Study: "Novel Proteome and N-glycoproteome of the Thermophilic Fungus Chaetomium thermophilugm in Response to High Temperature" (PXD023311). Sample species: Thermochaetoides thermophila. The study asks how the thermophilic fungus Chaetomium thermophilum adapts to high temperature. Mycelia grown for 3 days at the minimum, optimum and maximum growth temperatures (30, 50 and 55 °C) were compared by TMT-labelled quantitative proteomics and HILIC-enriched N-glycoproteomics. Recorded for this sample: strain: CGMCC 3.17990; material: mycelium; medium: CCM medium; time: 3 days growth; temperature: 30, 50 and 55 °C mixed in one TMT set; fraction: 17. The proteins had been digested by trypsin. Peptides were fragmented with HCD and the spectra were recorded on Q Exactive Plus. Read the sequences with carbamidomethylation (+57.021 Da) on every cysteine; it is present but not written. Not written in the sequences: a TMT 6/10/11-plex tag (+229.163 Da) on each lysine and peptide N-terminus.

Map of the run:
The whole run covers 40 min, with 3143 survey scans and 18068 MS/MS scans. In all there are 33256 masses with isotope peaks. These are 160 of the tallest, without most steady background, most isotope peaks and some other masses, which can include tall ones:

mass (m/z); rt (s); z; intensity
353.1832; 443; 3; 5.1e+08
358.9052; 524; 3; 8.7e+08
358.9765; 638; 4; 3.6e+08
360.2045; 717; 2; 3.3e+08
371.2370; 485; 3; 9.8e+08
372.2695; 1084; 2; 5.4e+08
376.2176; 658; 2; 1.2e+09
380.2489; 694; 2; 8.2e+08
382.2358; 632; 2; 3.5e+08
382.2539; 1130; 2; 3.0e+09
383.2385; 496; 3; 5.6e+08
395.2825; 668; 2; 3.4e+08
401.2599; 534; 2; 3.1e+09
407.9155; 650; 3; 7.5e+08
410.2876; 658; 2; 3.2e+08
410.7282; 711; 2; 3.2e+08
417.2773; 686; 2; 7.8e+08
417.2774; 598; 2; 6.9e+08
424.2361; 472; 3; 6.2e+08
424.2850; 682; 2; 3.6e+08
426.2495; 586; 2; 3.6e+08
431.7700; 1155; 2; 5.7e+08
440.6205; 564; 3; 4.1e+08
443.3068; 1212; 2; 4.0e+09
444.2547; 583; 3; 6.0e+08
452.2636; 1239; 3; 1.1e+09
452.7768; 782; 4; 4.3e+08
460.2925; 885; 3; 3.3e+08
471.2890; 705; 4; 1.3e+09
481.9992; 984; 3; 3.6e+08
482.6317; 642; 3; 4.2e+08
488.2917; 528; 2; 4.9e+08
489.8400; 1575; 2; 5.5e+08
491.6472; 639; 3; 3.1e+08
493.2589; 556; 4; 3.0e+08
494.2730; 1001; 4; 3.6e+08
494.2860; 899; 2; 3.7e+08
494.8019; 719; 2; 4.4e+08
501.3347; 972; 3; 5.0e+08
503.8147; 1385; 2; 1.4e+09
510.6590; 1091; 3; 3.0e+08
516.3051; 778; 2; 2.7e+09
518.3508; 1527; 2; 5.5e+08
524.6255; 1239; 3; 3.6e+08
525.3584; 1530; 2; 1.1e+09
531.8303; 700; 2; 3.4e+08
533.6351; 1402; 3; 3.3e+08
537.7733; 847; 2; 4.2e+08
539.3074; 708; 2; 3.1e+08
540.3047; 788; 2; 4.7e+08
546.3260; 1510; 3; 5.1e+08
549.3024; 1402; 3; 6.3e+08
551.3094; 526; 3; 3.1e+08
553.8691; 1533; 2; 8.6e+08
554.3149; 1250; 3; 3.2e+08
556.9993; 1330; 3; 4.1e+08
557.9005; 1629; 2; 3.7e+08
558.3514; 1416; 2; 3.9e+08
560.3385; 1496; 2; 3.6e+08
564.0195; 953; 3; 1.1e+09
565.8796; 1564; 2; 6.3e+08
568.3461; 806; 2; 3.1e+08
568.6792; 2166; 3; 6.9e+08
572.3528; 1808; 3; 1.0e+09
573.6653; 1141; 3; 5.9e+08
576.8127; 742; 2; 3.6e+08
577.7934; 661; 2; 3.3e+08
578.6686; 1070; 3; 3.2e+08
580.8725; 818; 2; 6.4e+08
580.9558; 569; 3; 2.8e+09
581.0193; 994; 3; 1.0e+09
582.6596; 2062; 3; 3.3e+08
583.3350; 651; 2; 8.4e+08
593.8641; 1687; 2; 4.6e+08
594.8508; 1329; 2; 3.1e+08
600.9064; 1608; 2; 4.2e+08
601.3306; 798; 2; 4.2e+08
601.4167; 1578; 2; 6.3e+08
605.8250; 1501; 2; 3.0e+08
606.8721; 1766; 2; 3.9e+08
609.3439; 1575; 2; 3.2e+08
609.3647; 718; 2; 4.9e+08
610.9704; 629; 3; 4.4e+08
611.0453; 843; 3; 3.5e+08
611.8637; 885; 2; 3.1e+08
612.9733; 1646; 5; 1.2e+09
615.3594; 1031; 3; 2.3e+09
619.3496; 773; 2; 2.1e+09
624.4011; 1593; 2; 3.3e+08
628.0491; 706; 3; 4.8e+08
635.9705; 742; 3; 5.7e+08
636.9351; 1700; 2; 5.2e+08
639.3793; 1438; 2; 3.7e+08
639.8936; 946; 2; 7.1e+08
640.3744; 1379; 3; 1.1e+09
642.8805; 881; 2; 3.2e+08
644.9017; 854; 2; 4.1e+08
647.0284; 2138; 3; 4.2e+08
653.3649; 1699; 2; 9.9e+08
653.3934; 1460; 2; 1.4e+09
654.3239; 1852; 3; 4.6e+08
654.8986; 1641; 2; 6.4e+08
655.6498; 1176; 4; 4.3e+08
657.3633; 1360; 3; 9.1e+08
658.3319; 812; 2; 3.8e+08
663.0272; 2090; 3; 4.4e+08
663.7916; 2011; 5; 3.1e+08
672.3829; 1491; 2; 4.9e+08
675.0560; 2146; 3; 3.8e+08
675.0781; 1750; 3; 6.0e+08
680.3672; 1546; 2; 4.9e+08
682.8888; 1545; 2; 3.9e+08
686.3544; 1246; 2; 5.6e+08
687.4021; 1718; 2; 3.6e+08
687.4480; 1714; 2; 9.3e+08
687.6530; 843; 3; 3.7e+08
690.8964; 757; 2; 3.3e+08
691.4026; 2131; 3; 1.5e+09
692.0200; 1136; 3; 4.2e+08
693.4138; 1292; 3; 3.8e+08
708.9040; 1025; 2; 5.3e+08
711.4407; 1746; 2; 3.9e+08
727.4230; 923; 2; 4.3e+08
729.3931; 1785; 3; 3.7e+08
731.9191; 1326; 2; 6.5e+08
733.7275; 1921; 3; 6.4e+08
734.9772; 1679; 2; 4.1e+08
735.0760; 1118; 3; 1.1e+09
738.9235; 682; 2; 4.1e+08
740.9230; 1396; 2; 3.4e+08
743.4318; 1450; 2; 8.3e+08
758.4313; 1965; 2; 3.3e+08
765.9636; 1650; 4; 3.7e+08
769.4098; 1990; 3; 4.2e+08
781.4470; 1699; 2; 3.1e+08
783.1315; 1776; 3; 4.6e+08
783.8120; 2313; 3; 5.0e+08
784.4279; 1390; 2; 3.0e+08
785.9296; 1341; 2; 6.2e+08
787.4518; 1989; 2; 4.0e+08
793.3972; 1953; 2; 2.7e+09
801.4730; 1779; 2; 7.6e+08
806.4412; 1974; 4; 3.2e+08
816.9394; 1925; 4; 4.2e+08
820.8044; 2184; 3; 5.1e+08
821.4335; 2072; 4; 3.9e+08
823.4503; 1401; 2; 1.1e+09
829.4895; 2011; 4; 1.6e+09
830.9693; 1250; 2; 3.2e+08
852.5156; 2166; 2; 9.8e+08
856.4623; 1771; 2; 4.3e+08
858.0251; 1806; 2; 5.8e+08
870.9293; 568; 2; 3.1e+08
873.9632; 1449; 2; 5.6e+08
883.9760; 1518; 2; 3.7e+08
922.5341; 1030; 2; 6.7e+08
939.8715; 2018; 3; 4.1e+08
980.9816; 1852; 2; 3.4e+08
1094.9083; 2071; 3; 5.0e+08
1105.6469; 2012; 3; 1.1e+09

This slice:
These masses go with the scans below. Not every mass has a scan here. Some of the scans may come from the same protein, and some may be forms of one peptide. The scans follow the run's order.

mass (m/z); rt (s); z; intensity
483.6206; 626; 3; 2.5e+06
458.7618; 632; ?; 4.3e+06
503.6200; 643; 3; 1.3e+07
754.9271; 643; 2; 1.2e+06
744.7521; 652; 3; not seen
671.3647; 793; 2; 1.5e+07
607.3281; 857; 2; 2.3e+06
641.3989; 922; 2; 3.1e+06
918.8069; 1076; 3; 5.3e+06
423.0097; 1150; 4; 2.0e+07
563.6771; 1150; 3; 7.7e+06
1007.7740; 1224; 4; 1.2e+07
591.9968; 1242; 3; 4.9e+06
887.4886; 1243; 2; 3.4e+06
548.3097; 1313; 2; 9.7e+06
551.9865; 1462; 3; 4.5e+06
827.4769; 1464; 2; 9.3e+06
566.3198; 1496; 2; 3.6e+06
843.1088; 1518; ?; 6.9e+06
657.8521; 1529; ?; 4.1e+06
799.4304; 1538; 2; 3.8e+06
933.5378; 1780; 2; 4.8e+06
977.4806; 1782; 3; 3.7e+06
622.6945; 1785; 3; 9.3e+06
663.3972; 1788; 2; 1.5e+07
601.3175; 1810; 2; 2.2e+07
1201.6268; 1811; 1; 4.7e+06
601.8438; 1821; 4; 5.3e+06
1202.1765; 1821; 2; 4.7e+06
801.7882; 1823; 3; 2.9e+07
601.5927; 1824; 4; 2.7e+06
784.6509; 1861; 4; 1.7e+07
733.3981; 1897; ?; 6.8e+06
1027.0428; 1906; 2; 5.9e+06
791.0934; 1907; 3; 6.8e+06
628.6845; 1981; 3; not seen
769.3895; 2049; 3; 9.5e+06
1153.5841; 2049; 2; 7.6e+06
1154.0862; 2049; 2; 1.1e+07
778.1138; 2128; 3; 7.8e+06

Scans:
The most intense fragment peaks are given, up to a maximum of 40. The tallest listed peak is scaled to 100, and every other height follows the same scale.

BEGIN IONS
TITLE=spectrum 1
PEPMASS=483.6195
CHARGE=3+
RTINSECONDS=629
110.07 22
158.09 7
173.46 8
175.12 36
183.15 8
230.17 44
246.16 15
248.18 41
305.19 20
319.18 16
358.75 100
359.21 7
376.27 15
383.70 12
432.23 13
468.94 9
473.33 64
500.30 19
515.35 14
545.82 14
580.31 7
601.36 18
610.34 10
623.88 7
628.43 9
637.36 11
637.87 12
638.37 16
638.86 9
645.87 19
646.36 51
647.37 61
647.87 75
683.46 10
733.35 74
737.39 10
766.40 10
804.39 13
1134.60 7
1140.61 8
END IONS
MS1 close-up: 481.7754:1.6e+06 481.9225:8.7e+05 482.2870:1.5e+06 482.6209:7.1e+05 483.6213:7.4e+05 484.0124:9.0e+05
Interpretation: EGTTDALKR [very high]
Fragment ions: {"y1 +R": 175.12, "y4++ +ALK": 358.75, "y8++": 545.82, "b1 +E": 359.21, "b5": 733.35, "b6 +A": 804.39, "b8++ +LK": 637.87, "y1-NH3": 158.09, "y2-NH3": 515.35, "y3-NH3": 628.43, "whole tag": 230.17, "b8++ iso1": 638.37}

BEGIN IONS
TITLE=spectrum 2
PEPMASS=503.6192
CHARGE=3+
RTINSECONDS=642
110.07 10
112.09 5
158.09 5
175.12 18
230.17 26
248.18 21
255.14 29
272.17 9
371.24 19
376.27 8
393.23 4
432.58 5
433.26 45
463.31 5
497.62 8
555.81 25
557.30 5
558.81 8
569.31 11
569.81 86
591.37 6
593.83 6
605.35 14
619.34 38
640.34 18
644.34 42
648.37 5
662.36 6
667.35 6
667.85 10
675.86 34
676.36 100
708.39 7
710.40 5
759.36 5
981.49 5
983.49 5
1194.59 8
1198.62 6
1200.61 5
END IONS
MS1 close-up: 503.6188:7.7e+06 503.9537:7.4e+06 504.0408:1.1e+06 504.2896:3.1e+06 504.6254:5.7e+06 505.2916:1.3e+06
Interpretation: YKDSGEVPR [very high]
Fragment ions: {"y1 +R": 175.12, "y2 +P": 272.17, "y3 +V": 371.24, "y5 +GE": 557.30, "y6 +S": 644.34, "y7 +D": 759.36, "y8++ +K": 558.81, "b1 +Y": 393.23, "b3++ +KD": 433.26, "b6++ +SGE": 569.81, "b7++ +V": 619.34, "y1-NH3": 158.09, "y2-NH3": 255.14, "parent-H2O+++": 497.62, "R-NH3 immonium": 112.09, "whole tag": 230.17}

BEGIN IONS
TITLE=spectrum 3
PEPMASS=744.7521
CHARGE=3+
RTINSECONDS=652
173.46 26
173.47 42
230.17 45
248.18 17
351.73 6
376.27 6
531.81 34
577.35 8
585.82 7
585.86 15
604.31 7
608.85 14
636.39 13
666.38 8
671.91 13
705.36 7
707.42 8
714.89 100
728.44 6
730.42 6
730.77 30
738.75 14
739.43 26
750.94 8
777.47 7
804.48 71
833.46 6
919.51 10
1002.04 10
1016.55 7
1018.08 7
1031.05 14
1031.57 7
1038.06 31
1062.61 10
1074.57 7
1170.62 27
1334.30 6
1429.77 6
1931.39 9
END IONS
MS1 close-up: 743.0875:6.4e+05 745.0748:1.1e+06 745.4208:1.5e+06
Interpretation: SGTETKPGPN[Deamidated]GVASNK [very high]
Fragment ions: {"y1 +K": 376.27, "y3 +SN": 577.35, "y6 +GVA": 804.48, "y7 +N[Deamidated]": 919.51, "y8 +P": 1016.55, "y10 +PG": 1170.62, "y10++": 585.82, "b4": 604.31, "b5 +T": 705.36, "b6 +K": 1062.61, "b6++": 531.81, "b8++ +PG": 608.85, "b10++ +PN[Deamidated]": 714.89, "y5-NH3": 730.42, "parent-H2O+++": 738.75, "whole tag": 230.17}

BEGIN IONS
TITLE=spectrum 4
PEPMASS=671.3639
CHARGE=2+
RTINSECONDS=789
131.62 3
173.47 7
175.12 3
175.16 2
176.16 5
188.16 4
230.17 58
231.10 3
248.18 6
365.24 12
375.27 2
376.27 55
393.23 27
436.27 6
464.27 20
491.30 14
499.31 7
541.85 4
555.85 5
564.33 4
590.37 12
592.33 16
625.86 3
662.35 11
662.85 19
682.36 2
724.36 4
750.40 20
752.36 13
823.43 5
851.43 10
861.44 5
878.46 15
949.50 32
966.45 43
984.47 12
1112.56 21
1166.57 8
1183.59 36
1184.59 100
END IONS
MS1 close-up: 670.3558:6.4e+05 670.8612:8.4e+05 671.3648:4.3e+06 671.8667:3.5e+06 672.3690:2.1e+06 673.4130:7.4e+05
Interpretation: YAQCVDK [very high]
Fragment ions: {"y1 +K": 376.27, "y2 +D": 491.30, "y3 +V": 590.37, "y4 +C": 750.40, "y5 +Q": 878.46, "y6 +A": 949.50, "b1 +Y": 393.23, "b2 +A": 464.27, "b3 +Q": 592.33, "b4 +C": 752.36, "b5 +V": 851.43, "b6 +D": 966.45, "y5-NH3": 861.44, "a1": 365.24, "a2": 436.27, "a3": 564.33, "a4": 724.36, "a5": 823.43, "parent-NH3++": 662.85, "whole tag": 230.17}

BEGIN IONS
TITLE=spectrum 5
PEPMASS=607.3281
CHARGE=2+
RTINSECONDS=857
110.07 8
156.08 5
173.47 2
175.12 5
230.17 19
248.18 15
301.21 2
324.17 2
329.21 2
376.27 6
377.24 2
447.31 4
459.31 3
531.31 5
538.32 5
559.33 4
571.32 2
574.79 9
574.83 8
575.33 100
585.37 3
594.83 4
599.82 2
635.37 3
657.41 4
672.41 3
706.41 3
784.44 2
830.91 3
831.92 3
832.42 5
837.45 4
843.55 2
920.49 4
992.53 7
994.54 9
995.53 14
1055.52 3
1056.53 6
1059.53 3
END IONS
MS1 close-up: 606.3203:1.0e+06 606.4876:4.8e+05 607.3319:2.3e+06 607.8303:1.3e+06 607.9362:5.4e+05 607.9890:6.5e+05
Interpretation: M[Oxidation]MAGMAK [high]
Fragment ions: {"y1 +K": 376.27, "y2 +A": 447.31, "y4 +GM": 635.37, "y5 +A": 706.41, "y6 +M": 837.45, "parent-CH4SO++": 575.33, "whole tag": 230.17}

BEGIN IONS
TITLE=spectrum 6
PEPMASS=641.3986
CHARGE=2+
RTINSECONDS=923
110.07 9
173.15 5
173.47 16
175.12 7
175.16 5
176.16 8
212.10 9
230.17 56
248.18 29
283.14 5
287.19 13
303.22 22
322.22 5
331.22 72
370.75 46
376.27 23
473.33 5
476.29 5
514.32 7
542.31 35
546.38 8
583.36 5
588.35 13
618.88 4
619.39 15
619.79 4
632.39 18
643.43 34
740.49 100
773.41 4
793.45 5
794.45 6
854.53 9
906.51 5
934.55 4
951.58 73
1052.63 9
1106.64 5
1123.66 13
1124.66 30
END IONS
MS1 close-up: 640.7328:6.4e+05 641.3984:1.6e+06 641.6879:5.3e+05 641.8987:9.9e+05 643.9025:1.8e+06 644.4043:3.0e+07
Interpretation: TPNPPGLK [very high]
Fragment ions: {"y1 +K": 376.27, "y3 +GL": 546.38, "y4 +P": 643.43, "y4++": 322.22, "y5 +P": 740.49, "y5++": 370.75, "y6 +N": 854.53, "y7 +P": 951.58, "y7++": 476.29, "b1 +T": 331.22, "b3 +PN": 542.31, "y7-NH3": 934.55, "a1": 303.22, "a3": 514.32, "parent-H2O++": 632.39, "int. PN": 212.10, "whole tag": 230.17}

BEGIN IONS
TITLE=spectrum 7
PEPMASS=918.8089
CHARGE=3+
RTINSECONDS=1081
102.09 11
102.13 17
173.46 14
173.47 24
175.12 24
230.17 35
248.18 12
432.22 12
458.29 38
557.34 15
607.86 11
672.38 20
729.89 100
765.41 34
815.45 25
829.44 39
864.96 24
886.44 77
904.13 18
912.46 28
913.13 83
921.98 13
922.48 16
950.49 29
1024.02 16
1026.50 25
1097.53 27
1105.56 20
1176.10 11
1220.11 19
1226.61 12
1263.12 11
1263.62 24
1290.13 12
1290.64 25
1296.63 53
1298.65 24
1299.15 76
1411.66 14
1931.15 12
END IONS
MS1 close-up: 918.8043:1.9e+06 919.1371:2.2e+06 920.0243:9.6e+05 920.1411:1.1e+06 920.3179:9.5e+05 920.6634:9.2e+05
Interpretation: SSGPKPTTEDAQANGFYIAGER [very high]
Fragment ions: {"y1 +R": 175.12, "y4 +AGE": 432.22, "y8": 912.46, "y9 +N": 1026.50, "y10 +A": 1097.53, "y12 +AQ": 1296.63, "y13 +D": 1411.66, "y20++": 1176.10, "b5++": 458.29, "b7++ +PT": 557.34, "b8++ +T": 607.86, "b9++ +E": 672.38, "b10++ +D": 729.89, "b11++ +A": 765.41, "b12++ +Q": 829.44, "b13++ +A": 864.96, "b14++ +N": 921.98, "b15++ +G": 950.49, "b16++ +F": 1024.02, "b17++ +Y": 1105.56, "b21++": 1290.64, "parent-NH3+++": 913.13, "whole tag": 230.17, "b14++ iso1": 922.48}

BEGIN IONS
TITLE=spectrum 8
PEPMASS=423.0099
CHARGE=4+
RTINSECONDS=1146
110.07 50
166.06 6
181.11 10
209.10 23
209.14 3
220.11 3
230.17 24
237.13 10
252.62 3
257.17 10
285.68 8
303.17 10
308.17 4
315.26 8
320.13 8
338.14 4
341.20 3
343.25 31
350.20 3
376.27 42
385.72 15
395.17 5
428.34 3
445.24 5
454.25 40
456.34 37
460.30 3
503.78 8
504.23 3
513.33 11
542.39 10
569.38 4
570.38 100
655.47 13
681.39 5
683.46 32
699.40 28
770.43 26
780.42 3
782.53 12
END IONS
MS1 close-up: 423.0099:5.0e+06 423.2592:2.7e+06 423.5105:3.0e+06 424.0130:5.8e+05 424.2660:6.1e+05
Interpretation: LLNIVHAEGHK [very high]
Fragment ions: {"y1 +K": 376.27, "y2 +H": 513.33, "y2++": 257.17, "y3++ +G": 285.68, "y4 +E": 699.40, "y4++": 350.20, "y5 +A": 770.43, "y5++": 385.72, "y6++ +H": 454.25, "y6+++": 303.17, "y7++ +V": 503.78, "b1 +L": 343.25, "b2 +L": 456.34, "b3 +N": 570.38, "b4 +I": 683.46, "b5 +V": 782.53, "b6++ +H": 460.30, "y4-H2O": 681.39, "y4-H2O++": 341.20, "y6-H2O++": 445.24, "a1": 315.26, "a2": 428.34, "a3": 542.39, "a4": 655.47, "int. HA-CO": 181.11, "int. HA": 209.10, "int. VH-CO": 209.14, "int. VH": 237.13, "int. VHA": 308.17, "int. HAE-H2O": 320.13, "int. HAE": 338.14, "int. HAEG": 395.17, "H immonium": 110.07, "whole tag": 230.17}

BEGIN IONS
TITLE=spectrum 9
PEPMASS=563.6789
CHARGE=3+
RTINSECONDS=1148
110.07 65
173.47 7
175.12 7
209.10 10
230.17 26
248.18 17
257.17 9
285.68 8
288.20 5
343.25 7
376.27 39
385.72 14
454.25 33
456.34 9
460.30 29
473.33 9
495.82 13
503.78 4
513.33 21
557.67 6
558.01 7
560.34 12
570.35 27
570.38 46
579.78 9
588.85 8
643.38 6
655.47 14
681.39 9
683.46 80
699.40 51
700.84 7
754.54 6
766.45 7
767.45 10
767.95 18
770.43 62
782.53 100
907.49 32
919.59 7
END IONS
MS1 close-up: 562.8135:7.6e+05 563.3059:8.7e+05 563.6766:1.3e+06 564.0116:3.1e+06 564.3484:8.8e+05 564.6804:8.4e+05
Same neutral mass as scan 8, in a different charge state and at about the same time. Shared peaks include that scan's y2, y2++, y3++, y4, y5, y5++, y6++ and y7++.
Interpretation: LLNIVHAEGHK [very high]
Fragment ions: {"y1 +K": 376.27, "y2 +H": 513.33, "y2++": 257.17, "y3 +G": 570.35, "y3++": 285.68, "y4 +E": 699.40, "y5 +A": 770.43, "y5++": 385.72, "y6 +H": 907.49, "y6++": 454.25, "y7++ +V": 503.78, "b1 +L": 343.25, "b2 +L": 456.34, "b3 +N": 570.38, "b4 +I": 683.46, "b5 +V": 782.53, "b6 +H": 919.59, "b6++": 460.30, "b7++ +A": 495.82, "b8++ +E": 560.34, "b9++ +G": 588.85, "y4-H2O": 681.39, "a4": 655.47, "a5": 754.54, "parent-H2O+++": 557.67, "int. HA": 209.10, "H immonium": 110.07, "whole tag": 230.17, "parent-H2O+++ iso1": 558.01}

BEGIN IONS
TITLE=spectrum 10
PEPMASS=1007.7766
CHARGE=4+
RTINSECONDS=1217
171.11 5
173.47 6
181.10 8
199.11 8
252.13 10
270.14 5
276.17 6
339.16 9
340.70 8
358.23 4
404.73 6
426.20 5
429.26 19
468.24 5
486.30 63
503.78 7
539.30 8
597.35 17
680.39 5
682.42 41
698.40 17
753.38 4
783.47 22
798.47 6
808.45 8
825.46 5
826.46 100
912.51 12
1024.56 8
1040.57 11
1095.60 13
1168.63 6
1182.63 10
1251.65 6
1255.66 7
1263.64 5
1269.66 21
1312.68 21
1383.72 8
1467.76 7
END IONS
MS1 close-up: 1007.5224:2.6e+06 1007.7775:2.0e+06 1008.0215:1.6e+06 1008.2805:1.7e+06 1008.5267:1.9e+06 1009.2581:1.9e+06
Interpretation: none found

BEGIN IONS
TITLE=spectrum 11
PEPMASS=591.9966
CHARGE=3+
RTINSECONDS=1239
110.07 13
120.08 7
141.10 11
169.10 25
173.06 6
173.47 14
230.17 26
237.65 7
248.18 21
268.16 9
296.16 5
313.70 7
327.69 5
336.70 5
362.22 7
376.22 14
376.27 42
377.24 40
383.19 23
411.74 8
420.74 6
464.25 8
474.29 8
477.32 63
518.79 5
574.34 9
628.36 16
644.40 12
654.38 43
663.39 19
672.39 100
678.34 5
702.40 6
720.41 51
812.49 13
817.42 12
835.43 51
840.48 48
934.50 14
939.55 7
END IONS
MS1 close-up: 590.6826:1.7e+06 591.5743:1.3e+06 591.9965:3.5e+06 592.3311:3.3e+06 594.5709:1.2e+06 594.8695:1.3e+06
Interpretation: FPPTPAVDGADTK [very high]
Fragment ions: {"y1 +K": 376.27, "y2 +T": 477.32, "y4 +AD": 663.39, "y5 +G": 720.41, "y6 +D": 835.43, "y7 +V": 934.50, "b1 +F": 377.24, "b2 +P": 474.29, "b4 +PT": 672.39, "b6 +PA": 840.48, "b7 +V": 939.55, "y3-H2O": 574.34, "y5-H2O": 702.40, "y6-H2O": 817.42, "b4-H2O": 654.38, "a4": 644.40, "a6": 812.49, "int. PA-CO": 141.10, "int. PA": 169.10, "int. DG": 173.06, "int. PAV": 268.16, "int. PPT": 296.16, "int. PAVD": 383.19, "int. PPTPA": 464.25, "F immonium": 120.08, "whole tag": 230.17}

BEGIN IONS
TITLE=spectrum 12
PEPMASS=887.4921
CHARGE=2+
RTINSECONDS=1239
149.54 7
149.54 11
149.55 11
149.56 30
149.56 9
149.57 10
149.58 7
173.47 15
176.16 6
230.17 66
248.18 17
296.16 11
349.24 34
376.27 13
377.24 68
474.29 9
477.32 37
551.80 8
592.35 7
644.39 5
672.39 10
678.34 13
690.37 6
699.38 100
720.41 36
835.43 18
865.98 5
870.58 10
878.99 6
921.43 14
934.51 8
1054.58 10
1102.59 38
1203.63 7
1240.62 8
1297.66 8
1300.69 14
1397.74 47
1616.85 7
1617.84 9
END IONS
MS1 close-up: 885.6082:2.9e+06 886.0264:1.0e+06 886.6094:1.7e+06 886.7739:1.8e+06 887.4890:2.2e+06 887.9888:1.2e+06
Same neutral mass as scan 11, in a different charge state and at about the same time. The peaks in common include scan 11's b1, b2, b4, y1, y2, y5, y6 and y7.
Interpretation: FPPTPAVDGADTK [very high]
Fragment ions: {"y1 +K": 376.27, "y2 +T": 477.32, "y3 +D": 592.35, "y5 +GA": 720.41, "y6 +D": 835.43, "y7 +V": 934.51, "y9 +PA": 1102.59, "y9++": 551.80, "y10 +T": 1203.63, "y11 +P": 1300.69, "y12 +P": 1397.74, "y12++": 699.38, "b1 +F": 377.24, "b2 +P": 474.29, "b4 +PT": 672.39, "b8": 1054.58, "b11 +GAD": 1297.66, "y12-H2O++": 690.37, "a1": 349.24, "a4": 644.39, "int. PPT": 296.16, "whole tag": 230.17}

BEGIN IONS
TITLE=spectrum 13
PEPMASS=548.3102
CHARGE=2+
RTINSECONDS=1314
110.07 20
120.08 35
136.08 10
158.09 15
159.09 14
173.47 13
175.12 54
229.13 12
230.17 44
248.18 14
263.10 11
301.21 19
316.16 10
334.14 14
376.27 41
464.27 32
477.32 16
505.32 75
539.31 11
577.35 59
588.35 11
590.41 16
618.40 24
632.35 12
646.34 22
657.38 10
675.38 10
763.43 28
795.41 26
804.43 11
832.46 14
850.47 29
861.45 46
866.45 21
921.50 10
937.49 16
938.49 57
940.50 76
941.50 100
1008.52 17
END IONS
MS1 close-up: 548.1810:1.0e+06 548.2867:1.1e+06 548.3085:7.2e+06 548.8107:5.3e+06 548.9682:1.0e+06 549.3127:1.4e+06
Interpretation: AYIWSAR [very high]
Fragment ions: {"y1 +R": 175.12, "y5": 632.35, "y6 +Y": 795.41, "b1 +A": 301.21, "b2 +Y": 464.27, "b3 +I": 577.35, "b4 +W": 763.43, "b5 +S": 850.47, "b6 +A": 921.50, "y1-NH3": 158.09, "y2-NH3": 229.13, "y3-NH3": 316.16, "b5-H2O": 832.46, "parent-H2O++": 539.31, "Y immonium": 136.08, "W immonium": 159.09, "whole tag": 230.17}

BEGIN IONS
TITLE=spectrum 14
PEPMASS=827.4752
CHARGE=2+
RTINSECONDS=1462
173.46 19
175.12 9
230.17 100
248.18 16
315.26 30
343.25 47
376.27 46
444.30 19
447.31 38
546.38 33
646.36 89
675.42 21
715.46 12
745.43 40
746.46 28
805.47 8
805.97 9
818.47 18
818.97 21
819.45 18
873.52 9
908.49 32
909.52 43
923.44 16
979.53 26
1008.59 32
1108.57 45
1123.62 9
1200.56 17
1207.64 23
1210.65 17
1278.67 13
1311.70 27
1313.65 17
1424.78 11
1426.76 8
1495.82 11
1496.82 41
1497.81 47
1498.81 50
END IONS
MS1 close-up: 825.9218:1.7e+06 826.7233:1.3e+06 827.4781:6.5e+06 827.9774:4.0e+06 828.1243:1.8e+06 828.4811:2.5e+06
Interpretation: LTSDVYAEVAK [very high]
Fragment ions: {"y1 +K": 376.27, "y2 +A": 447.31, "y3 +V": 546.38, "y4 +E": 675.42, "y5 +A": 746.46, "y6 +Y": 909.52, "y7 +V": 1008.59, "y8 +D": 1123.62, "y9 +S": 1210.65, "y10 +T": 1311.70, "b1 +L": 343.25, "b2 +T": 444.30, "b4 +SD": 646.36, "b5 +V": 745.43, "b6 +Y": 908.49, "b7 +A": 979.53, "b8 +E": 1108.57, "b9 +V": 1207.64, "b10 +A": 1278.67, "a1": 315.26, "parent-H2O++": 818.47, "whole tag": 230.17, "parent-H2O++ iso1": 818.97}

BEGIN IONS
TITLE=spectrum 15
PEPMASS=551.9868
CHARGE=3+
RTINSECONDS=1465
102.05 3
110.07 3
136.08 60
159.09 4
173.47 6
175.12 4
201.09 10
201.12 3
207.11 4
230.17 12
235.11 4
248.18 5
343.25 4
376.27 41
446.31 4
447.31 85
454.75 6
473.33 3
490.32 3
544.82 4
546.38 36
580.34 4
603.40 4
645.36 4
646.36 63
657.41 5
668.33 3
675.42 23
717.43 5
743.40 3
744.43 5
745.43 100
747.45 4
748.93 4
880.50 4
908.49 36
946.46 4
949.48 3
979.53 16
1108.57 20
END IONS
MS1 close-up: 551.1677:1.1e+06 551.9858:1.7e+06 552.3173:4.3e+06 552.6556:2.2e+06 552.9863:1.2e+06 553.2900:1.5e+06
The same neutral mass as scan 14, at another charge and at about the same time. Shared peaks include scan 14's b5, b6, b7, b8, y1, y2, y3 and y4.
Interpretation: LTSDVYAEVAK [very high]
Fragment ions: {"y1 +K": 376.27, "y2 +A": 447.31, "y3 +V": 546.38, "y4 +E": 675.42, "b1 +L": 343.25, "b4 +TSD": 646.36, "b5 +V": 745.43, "b6 +Y": 908.49, "b7 +A": 979.53, "b8 +E": 1108.57, "y4-H2O": 657.41, "a5": 717.43, "a6": 880.50, "int. AE": 201.09, "int. YA-CO": 207.11, "int. YA": 235.11, "E immonium": 102.05, "Y immonium": 136.08, "whole tag": 230.17}

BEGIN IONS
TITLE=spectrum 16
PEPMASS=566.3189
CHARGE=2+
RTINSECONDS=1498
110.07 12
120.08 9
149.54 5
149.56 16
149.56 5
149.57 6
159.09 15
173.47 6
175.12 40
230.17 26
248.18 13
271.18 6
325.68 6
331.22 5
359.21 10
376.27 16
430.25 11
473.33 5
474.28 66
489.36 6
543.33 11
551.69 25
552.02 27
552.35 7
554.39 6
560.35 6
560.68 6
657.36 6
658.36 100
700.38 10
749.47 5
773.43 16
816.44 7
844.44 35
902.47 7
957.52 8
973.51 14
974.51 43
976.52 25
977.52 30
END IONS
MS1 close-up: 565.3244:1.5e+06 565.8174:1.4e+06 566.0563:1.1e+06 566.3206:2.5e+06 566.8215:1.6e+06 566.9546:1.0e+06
Interpretation: EAIDWIR [very high]
Fragment ions: {"y1 +R": 175.12, "y3 +WI": 474.28, "y6 +AID": 773.43, "b1 +E": 359.21, "b2 +A": 430.25, "b3 +I": 543.33, "b4 +D": 658.36, "b5 +W": 844.44, "b6 +I": 957.52, "y2-NH3": 271.18, "a1": 331.22, "a5": 816.44, "W immonium": 159.09, "whole tag": 230.17}

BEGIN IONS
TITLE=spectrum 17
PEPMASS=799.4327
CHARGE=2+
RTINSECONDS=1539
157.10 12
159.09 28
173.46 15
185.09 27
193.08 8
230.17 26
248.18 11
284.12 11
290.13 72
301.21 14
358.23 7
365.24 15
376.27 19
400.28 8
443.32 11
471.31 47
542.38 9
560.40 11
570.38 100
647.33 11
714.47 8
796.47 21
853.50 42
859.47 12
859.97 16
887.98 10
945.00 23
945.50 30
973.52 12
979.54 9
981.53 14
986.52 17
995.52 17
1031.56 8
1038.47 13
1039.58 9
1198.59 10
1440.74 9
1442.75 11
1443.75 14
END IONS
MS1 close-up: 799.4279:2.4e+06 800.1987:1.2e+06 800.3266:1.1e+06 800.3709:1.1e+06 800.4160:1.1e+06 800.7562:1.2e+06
Interpretation: AVSCFEDALK [high]
Fragment ions: {"y1 +K": 376.27, "y3 +AL": 560.40, "y8": 1198.59, "b1 +A": 301.21, "b2 +V": 400.28, "b4 +SC": 647.33, "b7 +FED": 1038.47, "y3-H2O": 542.38, "whole tag": 230.17}

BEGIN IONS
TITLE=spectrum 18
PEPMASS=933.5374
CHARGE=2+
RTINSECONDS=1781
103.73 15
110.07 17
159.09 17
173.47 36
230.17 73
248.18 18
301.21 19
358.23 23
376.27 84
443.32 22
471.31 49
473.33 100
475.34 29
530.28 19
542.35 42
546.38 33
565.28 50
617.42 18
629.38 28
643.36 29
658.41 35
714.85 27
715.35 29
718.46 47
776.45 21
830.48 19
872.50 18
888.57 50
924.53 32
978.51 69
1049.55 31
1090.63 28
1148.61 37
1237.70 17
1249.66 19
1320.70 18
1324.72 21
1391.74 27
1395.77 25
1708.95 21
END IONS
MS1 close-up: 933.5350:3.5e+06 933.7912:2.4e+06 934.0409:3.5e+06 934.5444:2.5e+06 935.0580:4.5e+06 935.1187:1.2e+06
Interpretation: AGIASFSDAVTAAVK [very high]
Fragment ions: {"y1 +K": 376.27, "y2 +V": 475.34, "y3 +A": 546.38, "y4 +A": 617.42, "y5 +T": 718.46, "y7 +AV": 888.57, "y9 +SD": 1090.63, "y10 +F": 1237.70, "y11 +S": 1324.72, "y12 +A": 1395.77, "b1 +A": 301.21, "b2 +G": 358.23, "b3 +I": 471.31, "b4 +A": 542.35, "b5 +S": 629.38, "b6 +F": 776.45, "b8 +SD": 978.51, "b9 +A": 1049.55, "b10 +V": 1148.61, "b11 +T": 1249.66, "b12 +A": 1320.70, "b13 +A": 1391.74, "a3": 443.32, "parent-H2O++": 924.53, "whole tag": 230.17}

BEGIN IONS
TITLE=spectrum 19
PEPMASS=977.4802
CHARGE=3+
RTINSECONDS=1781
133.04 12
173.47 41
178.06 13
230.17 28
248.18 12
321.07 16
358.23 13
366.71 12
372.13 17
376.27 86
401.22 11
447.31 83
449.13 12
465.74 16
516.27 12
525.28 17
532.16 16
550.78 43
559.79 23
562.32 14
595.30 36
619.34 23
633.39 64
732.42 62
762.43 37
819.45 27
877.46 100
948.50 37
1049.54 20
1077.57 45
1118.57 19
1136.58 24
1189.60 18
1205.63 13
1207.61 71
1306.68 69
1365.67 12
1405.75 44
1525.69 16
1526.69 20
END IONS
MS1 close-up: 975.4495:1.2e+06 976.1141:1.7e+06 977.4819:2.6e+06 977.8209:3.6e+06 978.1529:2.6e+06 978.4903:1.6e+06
Interpretation: QGFGLSETSAVVCCQTVDEWAK [very high]
Fragment ions: {"y1 +K": 376.27, "y2 +A": 447.31, "y3 +W": 633.39, "y4 +E": 762.43, "y5 +D": 877.46, "y7 +TV": 1077.57, "y8 +Q": 1205.63, "y9 +C": 1365.67, "y10 +C": 1525.69, "b1 +Q": 358.23, "b3 +GF": 562.32, "b4 +G": 619.34, "b5 +L": 732.42, "b6 +S": 819.45, "b7 +E": 948.50, "b8 +T": 1049.54, "b9 +S": 1136.58, "b10 +A": 1207.61, "b11 +V": 1306.68, "b12 +V": 1405.75, "b9-H2O": 1118.57, "b10-H2O": 1189.60, "int. CC": 321.07, "int. CCQ": 449.13, "C(cam) immonium": 133.04, "whole tag": 230.17, "y10 iso1": 1526.69}

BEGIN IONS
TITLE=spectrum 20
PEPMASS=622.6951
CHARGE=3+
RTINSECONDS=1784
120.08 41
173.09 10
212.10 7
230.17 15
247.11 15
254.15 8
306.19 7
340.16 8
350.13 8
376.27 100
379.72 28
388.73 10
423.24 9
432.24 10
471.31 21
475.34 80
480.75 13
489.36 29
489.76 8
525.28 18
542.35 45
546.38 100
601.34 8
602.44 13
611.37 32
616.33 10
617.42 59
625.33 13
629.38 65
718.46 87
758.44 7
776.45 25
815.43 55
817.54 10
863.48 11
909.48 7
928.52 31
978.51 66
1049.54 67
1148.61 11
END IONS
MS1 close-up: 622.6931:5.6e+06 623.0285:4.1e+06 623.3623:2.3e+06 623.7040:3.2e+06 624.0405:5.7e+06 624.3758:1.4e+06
The same neutral mass as scan 18, in a different charge state and at about the same time. Recurring here: that scan's b8, b9, b10, y1, y2, y3, y4 and y5.
Interpretation: AGIASFSDAVTAAVK [very high]
Fragment ions: {"y1 +K": 376.27, "y2 +V": 475.34, "y3 +A": 546.38, "y4 +A": 617.42, "y5 +T": 718.46, "y6 +V": 817.54, "b3 +AGI": 471.31, "b4 +A": 542.35, "b5 +S": 629.38, "b6 +F": 776.45, "b7 +S": 863.48, "b8 +D": 978.51, "b9 +A": 1049.54, "b10 +V": 1148.61, "b5-H2O": 611.37, "b6-H2O": 758.44, "int. TA": 173.09, "int. FSD": 350.13, "F immonium": 120.08, "whole tag": 230.17}

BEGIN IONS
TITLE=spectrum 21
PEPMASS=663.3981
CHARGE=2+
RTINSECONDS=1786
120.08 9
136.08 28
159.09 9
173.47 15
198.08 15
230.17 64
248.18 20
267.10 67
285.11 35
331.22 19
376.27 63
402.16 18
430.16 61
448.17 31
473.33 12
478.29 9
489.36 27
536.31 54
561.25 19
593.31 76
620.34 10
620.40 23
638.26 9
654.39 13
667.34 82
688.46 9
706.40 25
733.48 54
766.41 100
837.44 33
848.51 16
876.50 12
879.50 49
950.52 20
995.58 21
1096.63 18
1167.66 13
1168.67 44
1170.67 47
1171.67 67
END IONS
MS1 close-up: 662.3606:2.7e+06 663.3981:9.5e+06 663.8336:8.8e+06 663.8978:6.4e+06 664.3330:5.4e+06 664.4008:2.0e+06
Interpretation: TFDLMLK [very high]
Fragment ions: {"y1 +K": 376.27, "y2 +L": 489.36, "y3 +M": 620.40, "y4 +L": 733.48, "y5 +D": 848.51, "y6 +F": 995.58, "b1 +T": 331.22, "b2 +F": 478.29, "b3 +D": 593.31, "b4 +L": 706.40, "b5 +M": 837.44, "b6 +L": 950.52, "parent-H2O++": 654.39, "F immonium": 120.08, "whole tag": 230.17}

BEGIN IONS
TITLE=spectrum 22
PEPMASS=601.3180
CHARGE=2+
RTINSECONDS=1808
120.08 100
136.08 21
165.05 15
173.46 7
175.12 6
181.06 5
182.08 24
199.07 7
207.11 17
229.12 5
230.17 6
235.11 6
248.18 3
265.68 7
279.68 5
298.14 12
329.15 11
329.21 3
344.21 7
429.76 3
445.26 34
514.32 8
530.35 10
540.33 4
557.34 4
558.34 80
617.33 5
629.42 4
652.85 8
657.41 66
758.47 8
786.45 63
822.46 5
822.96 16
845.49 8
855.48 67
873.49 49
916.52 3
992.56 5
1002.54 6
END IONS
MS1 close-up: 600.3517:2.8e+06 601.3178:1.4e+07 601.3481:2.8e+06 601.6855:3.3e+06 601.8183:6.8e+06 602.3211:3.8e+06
Interpretation: NTIVESFY [very high]
Fragment ions: {"y1 +Y": 182.08, "y2 +F": 329.15, "b1 +N": 344.21, "b2 +T": 445.26, "b3 +I": 558.34, "b4 +V": 657.41, "b5 +E": 786.45, "b6 +S": 873.49, "b3-H2O": 540.33, "b6-H2O": 855.48, "b7-H2O": 1002.54, "a3": 530.35, "a4": 629.42, "a6": 845.49, "int. SF-CO": 207.11, "int. VE": 229.12, "int. SF": 235.11, "F immonium": 120.08, "Y immonium": 136.08, "whole tag": 230.17}

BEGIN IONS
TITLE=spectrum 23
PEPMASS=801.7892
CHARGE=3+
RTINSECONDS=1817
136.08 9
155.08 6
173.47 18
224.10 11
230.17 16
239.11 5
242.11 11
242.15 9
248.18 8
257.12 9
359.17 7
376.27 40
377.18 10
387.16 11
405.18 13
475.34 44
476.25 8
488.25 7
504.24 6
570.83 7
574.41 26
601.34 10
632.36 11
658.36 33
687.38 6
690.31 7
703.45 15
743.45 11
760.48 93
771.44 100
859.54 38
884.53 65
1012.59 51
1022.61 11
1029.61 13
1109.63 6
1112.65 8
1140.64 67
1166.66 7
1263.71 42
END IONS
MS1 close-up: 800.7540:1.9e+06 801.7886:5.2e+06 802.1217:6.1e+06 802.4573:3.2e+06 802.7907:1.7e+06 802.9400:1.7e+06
Interpretation: EELGLLQQPGSYVGEVVK [very high]
Fragment ions: {"y1 +K": 376.27, "y2 +V": 475.34, "y3 +V": 574.41, "y4 +E": 703.45, "y5 +G": 760.48, "y6 +V": 859.54, "y7 +Y": 1022.61, "y8 +S": 1109.63, "y9 +G": 1166.66, "y10 +P": 1263.71, "y10++": 632.36, "b2 +EE": 488.25, "b3 +L": 601.34, "b4 +G": 658.36, "b5 +L": 771.44, "b6 +L": 884.53, "b7 +Q": 1012.59, "b8 +Q": 1140.64, "y5-NH3": 743.45, "y11-H2O++": 687.38, "a8": 1112.65, "int. PG": 155.08, "int. PGS-H2O": 224.10, "int. PGS": 242.11, "int. LQ": 242.15, "int. QQ": 257.12, "int. PGSY": 405.18, "int. PGSYV": 504.24, "Y immonium": 136.08, "whole tag": 230.17}

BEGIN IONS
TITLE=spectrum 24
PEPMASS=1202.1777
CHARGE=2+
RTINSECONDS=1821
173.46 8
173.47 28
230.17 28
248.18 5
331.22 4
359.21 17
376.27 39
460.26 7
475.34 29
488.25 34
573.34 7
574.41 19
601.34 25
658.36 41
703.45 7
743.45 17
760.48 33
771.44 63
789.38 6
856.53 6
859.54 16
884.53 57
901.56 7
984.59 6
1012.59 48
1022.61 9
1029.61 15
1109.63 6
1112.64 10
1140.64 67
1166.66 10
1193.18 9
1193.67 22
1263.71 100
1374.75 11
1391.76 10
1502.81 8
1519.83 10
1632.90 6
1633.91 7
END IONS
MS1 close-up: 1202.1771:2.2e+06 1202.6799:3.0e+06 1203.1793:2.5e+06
Same neutral mass as scan 23, at another charge and at about the same time. Shared peaks include scan 23's y2, y3, y4, y5, y6, y7, y9 and y10.
Interpretation: EELGLLQQPGSYVGEVVK [very high]
Fragment ions: {"y1 +K": 376.27, "y2 +V": 475.34, "y3 +V": 574.41, "y4 +E": 703.45, "y5 +G": 760.48, "y6 +V": 859.54, "y7 +Y": 1022.61, "y9 +GS": 1166.66, "y10 +P": 1263.71, "y11 +Q": 1391.76, "y12 +Q": 1519.83, "y13 +L": 1632.90, "b1 +E": 359.21, "b2 +E": 488.25, "b3 +L": 601.34, "b4 +G": 658.36, "b5 +L": 771.44, "b6 +L": 884.53, "b7 +Q": 1012.59, "b8 +Q": 1140.64, "y5-NH3": 743.45, "y11-NH3": 1374.75, "y12-NH3": 1502.81, "a1": 331.22, "a2": 460.26, "a3": 573.34, "a6": 856.53, "a7": 984.59, "a8": 1112.64, "parent-H2O++": 1193.18, "parent-NH3++": 1193.67, "whole tag": 230.17, "y13 iso1": 1633.91}

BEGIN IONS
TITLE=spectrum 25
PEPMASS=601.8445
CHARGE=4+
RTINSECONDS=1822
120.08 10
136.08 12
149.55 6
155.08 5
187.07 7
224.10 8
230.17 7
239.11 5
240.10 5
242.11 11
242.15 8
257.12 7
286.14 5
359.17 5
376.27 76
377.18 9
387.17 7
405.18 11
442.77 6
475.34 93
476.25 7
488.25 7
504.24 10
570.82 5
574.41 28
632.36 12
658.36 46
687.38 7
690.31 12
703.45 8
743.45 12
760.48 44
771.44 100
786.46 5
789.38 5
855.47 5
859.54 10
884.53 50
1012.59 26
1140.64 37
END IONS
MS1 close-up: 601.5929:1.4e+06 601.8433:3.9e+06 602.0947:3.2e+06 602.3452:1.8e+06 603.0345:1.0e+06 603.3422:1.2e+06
Interpretation: EELGLLQQPGSYVGEVVK picked at isotope +1 [very high]
Fragment ions: {"y1 +K": 376.27, "y2 +V": 475.34, "y3 +V": 574.41, "y4 +E": 703.45, "y5 +G": 760.48, "y6 +V": 859.54, "y10++": 632.36, "b2 +EE": 488.25, "b4 +LG": 658.36, "b5 +L": 771.44, "b6 +L": 884.53, "b7 +Q": 1012.59, "b8 +Q": 1140.64, "y5-NH3": 743.45, "y11-H2O++": 687.38, "int. PG": 155.08, "int. GE": 187.07, "int. PGS-H2O": 224.10, "int. PGS": 242.11, "int. LQ": 242.15, "int. QQ": 257.12, "int. VGE": 286.14, "int. PGSY": 405.18, "int. PGSYV": 504.24, "Y immonium": 136.08, "whole tag": 230.17}

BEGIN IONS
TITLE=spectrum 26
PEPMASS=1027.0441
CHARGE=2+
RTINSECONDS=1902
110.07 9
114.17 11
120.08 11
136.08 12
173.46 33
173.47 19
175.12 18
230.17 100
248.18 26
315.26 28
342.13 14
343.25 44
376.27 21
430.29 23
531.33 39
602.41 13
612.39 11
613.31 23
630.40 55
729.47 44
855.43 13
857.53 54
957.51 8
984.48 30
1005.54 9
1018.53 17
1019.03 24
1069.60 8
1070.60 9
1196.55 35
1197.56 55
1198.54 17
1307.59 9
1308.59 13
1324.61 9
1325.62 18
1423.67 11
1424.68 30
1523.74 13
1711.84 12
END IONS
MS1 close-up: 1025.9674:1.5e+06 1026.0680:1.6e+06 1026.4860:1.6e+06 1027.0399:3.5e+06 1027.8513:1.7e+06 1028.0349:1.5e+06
Interpretation: LSTVVQPDELEAFYGR [very high]
Fragment ions: {"y1 +R": 175.12, "y5": 613.31, "y7 +LE": 855.43, "y8 +E": 984.48, "y10 +PD": 1196.55, "y11 +Q": 1324.61, "y12 +V": 1423.67, "b1 +L": 343.25, "b2 +S": 430.29, "b3 +T": 531.33, "b4 +V": 630.40, "b5 +V": 729.47, "b6 +Q": 857.53, "b8 +PD": 1069.60, "y11-NH3": 1307.59, "b4-H2O": 612.39, "a1": 315.26, "a4": 602.41, "parent-NH3++": 1018.53, "int. PDE": 342.13, "F immonium": 120.08, "Y immonium": 136.08, "whole tag": 230.17, "parent-NH3++ iso1": 1019.03, "b8 iso1": 1070.60, "y11-NH3 iso1": 1308.59}

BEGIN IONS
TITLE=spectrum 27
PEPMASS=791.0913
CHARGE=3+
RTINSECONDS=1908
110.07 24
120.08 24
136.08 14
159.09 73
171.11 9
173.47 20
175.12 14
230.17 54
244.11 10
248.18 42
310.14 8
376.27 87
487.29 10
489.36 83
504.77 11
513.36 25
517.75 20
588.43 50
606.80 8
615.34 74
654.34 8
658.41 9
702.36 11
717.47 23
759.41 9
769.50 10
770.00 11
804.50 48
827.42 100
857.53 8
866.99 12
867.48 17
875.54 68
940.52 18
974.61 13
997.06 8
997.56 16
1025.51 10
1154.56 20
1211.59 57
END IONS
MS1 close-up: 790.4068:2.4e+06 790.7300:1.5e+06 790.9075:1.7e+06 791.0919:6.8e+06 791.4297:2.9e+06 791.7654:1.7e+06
Interpretation: AWQPDPTEGWVASEVIK [very high]
Fragment ions: {"y1 +K": 376.27, "y2 +I": 489.36, "y3 +V": 588.43, "y4 +E": 717.47, "y5 +S": 804.50, "y6 +A": 875.54, "y7 +V": 974.61, "b2 +AW": 487.29, "b3 +Q": 615.34, "b5 +PD": 827.42, "b7 +PT": 1025.51, "b8 +E": 1154.56, "b9 +G": 1211.59, "y6-H2O": 857.53, "int. VA": 171.11, "int. GW": 244.11, "int. PDP": 310.14, "W immonium": 159.09, "whole tag": 230.17}

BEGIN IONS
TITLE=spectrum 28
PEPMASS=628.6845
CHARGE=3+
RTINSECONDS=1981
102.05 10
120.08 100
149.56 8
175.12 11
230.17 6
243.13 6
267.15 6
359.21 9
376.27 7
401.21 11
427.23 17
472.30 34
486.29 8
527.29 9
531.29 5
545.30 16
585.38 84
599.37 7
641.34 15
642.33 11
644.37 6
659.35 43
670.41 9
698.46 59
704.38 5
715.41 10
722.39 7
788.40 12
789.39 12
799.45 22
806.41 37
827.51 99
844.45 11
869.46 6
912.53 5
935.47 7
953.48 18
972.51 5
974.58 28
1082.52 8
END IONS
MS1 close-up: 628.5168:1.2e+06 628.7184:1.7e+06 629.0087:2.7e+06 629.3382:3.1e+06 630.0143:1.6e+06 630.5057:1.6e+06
Interpretation: QQLAELQEALEQVR [high]
Fragment ions: {"y1 +R": 175.12, "y4 +EQV": 531.29, "y5 +L": 644.37, "y6 +A": 715.41, "y7 +E": 844.45, "y8 +Q": 972.51, "b2 +QQ": 486.29, "b3 +L": 599.37, "b4 +A": 670.41, "b5 +E": 799.45, "b6 +L": 912.53, "E immonium": 102.05, "whole tag": 230.17}

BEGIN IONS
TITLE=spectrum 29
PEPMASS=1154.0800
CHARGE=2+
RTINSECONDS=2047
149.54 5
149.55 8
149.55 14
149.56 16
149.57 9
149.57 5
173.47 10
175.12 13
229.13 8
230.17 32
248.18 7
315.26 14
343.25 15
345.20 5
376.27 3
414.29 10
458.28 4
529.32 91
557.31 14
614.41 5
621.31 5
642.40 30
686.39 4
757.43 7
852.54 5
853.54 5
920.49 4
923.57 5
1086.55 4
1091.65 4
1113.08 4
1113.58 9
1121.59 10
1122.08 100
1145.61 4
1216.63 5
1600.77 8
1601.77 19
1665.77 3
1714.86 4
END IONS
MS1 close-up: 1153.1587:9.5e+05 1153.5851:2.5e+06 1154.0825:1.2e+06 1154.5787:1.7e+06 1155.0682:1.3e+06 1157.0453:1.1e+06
Interpretation: IADIPLANQ[Deamidated]EEFDM[Oxidation]WLR [low]; alternatively IADIPLAN[Deamidated]QEEFDM[Oxidation]WLR [very low]; alternatively IADIPLANQEEFDM[Oxidation]WLR picked at isotope +1 [very low]
Fragment ions, taking the likeliest candidate: {"y1 +R": 175.12, "y4 +M[Oxidation]WL": 621.31, "b1 +I": 343.25, "b2 +A": 414.29, "b3 +D": 529.32, "b4 +I": 642.40, "b6 +PL": 852.54, "b7 +A": 923.57, "a1": 315.26, "a4": 614.41, "parent-CH4SO++": 1122.08, "whole tag": 230.17}

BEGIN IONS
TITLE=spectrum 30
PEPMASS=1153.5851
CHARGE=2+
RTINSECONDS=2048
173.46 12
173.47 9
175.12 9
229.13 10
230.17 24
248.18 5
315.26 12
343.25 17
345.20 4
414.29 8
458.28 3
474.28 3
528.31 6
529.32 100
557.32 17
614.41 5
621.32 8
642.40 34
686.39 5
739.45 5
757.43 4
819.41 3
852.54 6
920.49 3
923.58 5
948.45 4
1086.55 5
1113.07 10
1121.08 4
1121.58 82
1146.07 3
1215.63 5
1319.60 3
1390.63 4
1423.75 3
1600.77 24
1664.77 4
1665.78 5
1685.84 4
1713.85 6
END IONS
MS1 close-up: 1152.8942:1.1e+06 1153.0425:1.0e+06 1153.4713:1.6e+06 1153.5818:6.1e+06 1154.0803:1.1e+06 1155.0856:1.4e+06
Interpretation: IADIPLANQEEFDM[Oxidation]WLR [very high]
Fragment ions: {"y1 +R": 175.12, "y3 +WL": 474.28, "y4 +M[Oxidation]": 621.32, "y13": 1664.77, "b1 +I": 343.25, "b2 +A": 414.29, "b3 +D": 529.32, "b4 +I": 642.40, "b5 +P": 739.45, "b6 +L": 852.54, "b7 +A": 923.58, "b11": 1423.75, "b13 +FD": 1685.84, "y4-CH4SO": 557.32, "y6-CH4SO": 819.41, "y7-CH4SO": 948.45, "y10-CH4SO": 1319.60, "y11-CH4SO": 1390.63, "y13-CH4SO": 1600.77, "y14-CH4SO": 1713.85, "a1": 315.26, "a4": 614.41, "parent-CH4SO++": 1121.58, "whole tag": 230.17, "y13 iso1": 1665.78}

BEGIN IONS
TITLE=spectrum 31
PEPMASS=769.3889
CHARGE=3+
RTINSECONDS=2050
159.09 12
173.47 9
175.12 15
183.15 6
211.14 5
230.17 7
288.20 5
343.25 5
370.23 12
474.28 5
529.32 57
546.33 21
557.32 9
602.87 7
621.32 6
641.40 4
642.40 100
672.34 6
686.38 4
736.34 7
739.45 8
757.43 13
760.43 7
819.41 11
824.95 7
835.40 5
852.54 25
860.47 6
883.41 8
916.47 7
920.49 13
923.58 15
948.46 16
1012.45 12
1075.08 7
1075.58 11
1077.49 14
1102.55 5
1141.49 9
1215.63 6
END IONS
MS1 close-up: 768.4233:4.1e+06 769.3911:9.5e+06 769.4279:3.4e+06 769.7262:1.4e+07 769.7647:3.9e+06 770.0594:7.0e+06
The same neutral mass as scan 30, in a different charge state and at about the same time. The peaks in common include that scan's b3, b4, b5, b6, b7, y1, y3 and y4.
Interpretation: IADIPLANQEEFDM[Oxidation]WLR [high]
Fragment ions: {"y1 +R": 175.12, "y2 +L": 288.20, "y3 +W": 474.28, "y4 +M[Oxidation]": 621.32, "y5 +D": 736.34, "y6 +F": 883.41, "y7 +E": 1012.45, "y8 +E": 1141.49, "b1 +I": 343.25, "b3 +AD": 529.32, "b4 +I": 642.40, "b5 +P": 739.45, "b6 +L": 852.54, "b7 +A": 923.58, "y4-CH4SO": 557.32, "y5-CH4SO": 672.34, "y6-CH4SO": 819.41, "y7-CH4SO": 948.46, "int. IP-CO": 183.15, "int. IP": 211.14, "W immonium": 159.09, "whole tag": 230.17}

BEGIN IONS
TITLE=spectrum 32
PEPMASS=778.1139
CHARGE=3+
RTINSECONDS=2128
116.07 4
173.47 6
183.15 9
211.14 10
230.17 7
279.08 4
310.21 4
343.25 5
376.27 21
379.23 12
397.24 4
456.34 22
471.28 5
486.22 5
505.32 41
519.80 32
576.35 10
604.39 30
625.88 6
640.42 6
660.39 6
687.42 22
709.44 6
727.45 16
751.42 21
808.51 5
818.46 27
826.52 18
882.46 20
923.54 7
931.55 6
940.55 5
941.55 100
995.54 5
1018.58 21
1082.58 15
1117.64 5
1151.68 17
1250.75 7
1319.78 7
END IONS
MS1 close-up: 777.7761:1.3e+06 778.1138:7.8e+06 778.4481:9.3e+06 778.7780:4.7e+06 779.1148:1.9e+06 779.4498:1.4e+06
Interpretation: ILPSSVDPLVSLMM[Oxidation]VEK [very high]
Fragment ions: {"y1 +K": 376.27, "y2 +E": 505.32, "y3 +V": 604.39, "y4 +M[Oxidation]": 751.42, "y5 +M": 882.46, "y6 +L": 995.54, "y7 +S": 1082.58, "b1 +I": 343.25, "b2 +L": 456.34, "b4 +PS": 640.42, "b5 +S": 727.45, "b6 +V": 826.52, "b7 +D": 941.55, "b9 +PL": 1151.68, "b10 +V": 1250.75, "y4-CH4SO": 687.42, "y5-CH4SO": 818.46, "y6-CH4SO": 931.55, "y7-CH4SO": 1018.58, "y8-CH4SO": 1117.64, "b5-H2O": 709.44, "b6-H2O": 808.51, "b7-H2O": 923.54, "b11-H2O": 1319.78, "int. LP-CO": 183.15, "int. LP": 211.14, "int. MM[Oxidation]": 279.08, "int. PLV": 310.21, "int. PLVS": 397.24, "int. PSSVD": 486.22, "whole tag": 230.17}

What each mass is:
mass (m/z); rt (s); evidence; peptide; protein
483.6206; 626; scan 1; EGTTDALKR; RAD52 homolog (G0SE80)
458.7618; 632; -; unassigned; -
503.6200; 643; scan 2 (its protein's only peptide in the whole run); YKDSGEVPR; Steroid 5-alpha reductase C-terminal domain-containing protein (G0S5Y2) (rests on one peptide)
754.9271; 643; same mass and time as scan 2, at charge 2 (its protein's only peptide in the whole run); YKDSGEVPR; Steroid 5-alpha reductase C-terminal domain-containing protein (G0S5Y2) (rests on one peptide)
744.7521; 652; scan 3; SGTETKPGPN[Deamidated]GVASNK; RAD52 homolog (G0SE80)
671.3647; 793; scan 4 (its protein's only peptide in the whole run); YAQCVDK; Uncharacterized protein (G0SDZ7) (rests on one peptide)
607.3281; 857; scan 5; M[Oxidation]MAGMAK; Signal recognition particle 54 kDa protein (G0SD15)
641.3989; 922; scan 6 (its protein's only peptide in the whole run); TPNPPGLK; Uncharacterized protein (G0SBB0) (rests on one peptide)
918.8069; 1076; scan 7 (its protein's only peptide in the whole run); SSGPKPTTEDAQANGFYIAGER; Profilin (G0S593) (rests on one peptide)
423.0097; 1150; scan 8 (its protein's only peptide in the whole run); LLNIVHAEGHK; Cyclin-dependent kinase 1 (G0SAC8) (rests on one peptide)
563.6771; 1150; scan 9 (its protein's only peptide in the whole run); LLNIVHAEGHK; Cyclin-dependent kinase 1 (G0SAC8) (rests on one peptide)
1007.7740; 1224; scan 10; unassigned; -
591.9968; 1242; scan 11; FPPTPAVDGADTK; Acyltransferase-like protein (G0SH37)
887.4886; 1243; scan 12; FPPTPAVDGADTK; Acyltransferase-like protein (G0SH37)
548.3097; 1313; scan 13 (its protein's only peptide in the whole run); AYIWSAR; Uncharacterized protein (G0S6U1) (rests on one peptide)
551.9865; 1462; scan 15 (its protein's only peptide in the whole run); LTSDVYAEVAK; mRNA 3'-end-processing protein RNA14 (G0S2D8) (rests on one peptide)
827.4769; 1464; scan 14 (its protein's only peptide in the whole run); LTSDVYAEVAK; mRNA 3'-end-processing protein RNA14 (G0S2D8) (rests on one peptide)
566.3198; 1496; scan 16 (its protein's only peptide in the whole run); EAIDWIR; Putative ADP-ribosylation factor (G0S756) (rests on one peptide)
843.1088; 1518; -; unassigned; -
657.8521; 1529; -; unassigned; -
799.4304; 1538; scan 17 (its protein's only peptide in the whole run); AVSCFEDALK; Anaphase-promoting complex subunit-like protein (G0S4F8) (rests on one peptide)
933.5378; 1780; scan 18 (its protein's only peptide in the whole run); AGIASFSDAVTAAVK; SEY1 (rests on one peptide)
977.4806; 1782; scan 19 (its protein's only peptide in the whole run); QGFGLSETSAVVCCQTVDEWAK; Uncharacterized protein (G0SBM5) (rests on one peptide)
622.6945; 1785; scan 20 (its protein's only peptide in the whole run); AGIASFSDAVTAAVK; SEY1 (rests on one peptide)
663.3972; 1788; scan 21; TFDLMLK; Signal recognition particle 54 kDa protein (G0SD15)
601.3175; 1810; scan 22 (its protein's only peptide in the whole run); NTIVESFY; TIF6 (rests on one peptide)
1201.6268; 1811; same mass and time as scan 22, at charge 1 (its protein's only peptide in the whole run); NTIVESFY; TIF6 (rests on one peptide)
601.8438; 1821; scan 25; EELGLLQQPGSYVGEVVK picked at isotope +1; 26S proteasome regulatory subunit 8 homolog (G0RYS1)
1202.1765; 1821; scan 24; EELGLLQQPGSYVGEVVK; 26S proteasome regulatory subunit 8 homolog (G0RYS1)
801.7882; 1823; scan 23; EELGLLQQPGSYVGEVVK; 26S proteasome regulatory subunit 8 homolog (G0RYS1)
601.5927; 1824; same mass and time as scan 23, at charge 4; EELGLLQQPGSYVGEVVK; 26S proteasome regulatory subunit 8 homolog (G0RYS1)
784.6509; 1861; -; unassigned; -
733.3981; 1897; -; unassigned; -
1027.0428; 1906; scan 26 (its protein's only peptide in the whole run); LSTVVQPDELEAFYGR; Uncharacterized protein (G0SB22) (rests on one peptide)
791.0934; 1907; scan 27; AWQPDPTEGWVASEVIK; Putative myosin MYO2 protein (G0S7G6)
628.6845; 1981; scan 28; QQLAELQEALEQVR; Putative myosin MYO2 protein (G0S7G6)
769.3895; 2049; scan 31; IADIPLANQEEFDM[Oxidation]WLR; Acyltransferase-like protein (G0SH37)
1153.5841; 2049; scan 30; IADIPLANQEEFDM[Oxidation]WLR; Acyltransferase-like protein (G0SH37)
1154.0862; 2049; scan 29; IADIPLANQ[Deamidated]EEFDM[Oxidation]WLR (modification uncertain); Acyltransferase-like protein (G0SH37)
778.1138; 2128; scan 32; ILPSSVDPLVSLMM[Oxidation]VEK; 26S proteasome regulatory subunit 8 homolog (G0RYS1)

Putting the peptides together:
- Scans 1 and 3: 2 peptides of RAD52 homolog (CTHT_0062790, G0SE80, Chaetomium thermophilum). These scans cover residues 141-149 and 459-474 of its 594 residues.
- Scans 5 and 21: 2 peptides of Signal recognition particle 54 kDa protein (CTHT_0050420, G0SD15, Chaetomium thermophilum). These scans cover residues 27-33 and 422-428 of its 514 residues.
- Scans 11, 12, 29, 30 and 31: 2 peptides of Acyltransferase-like protein (CTHT_0068560, G0SH37, Chaetomium thermophilum). These scans cover residues 324-340 and 359-371 of its 416 residues.
- Scans 23, 24, 25 and 32: 2 peptides of 26S proteasome regulatory subunit 8 homolog (CTHT_0007690, G0RYS1, Chaetomium thermophilum). These scans cover residues 44-61 and 109-125 of its 389 residues.
- Scans 27 and 28: 2 peptides of Putative myosin MYO2 protein (CTHT_0028070, G0S7G6, Chaetomium thermophilum). These scans cover residues 11-27 and 1066-1079 of its 1597 residues.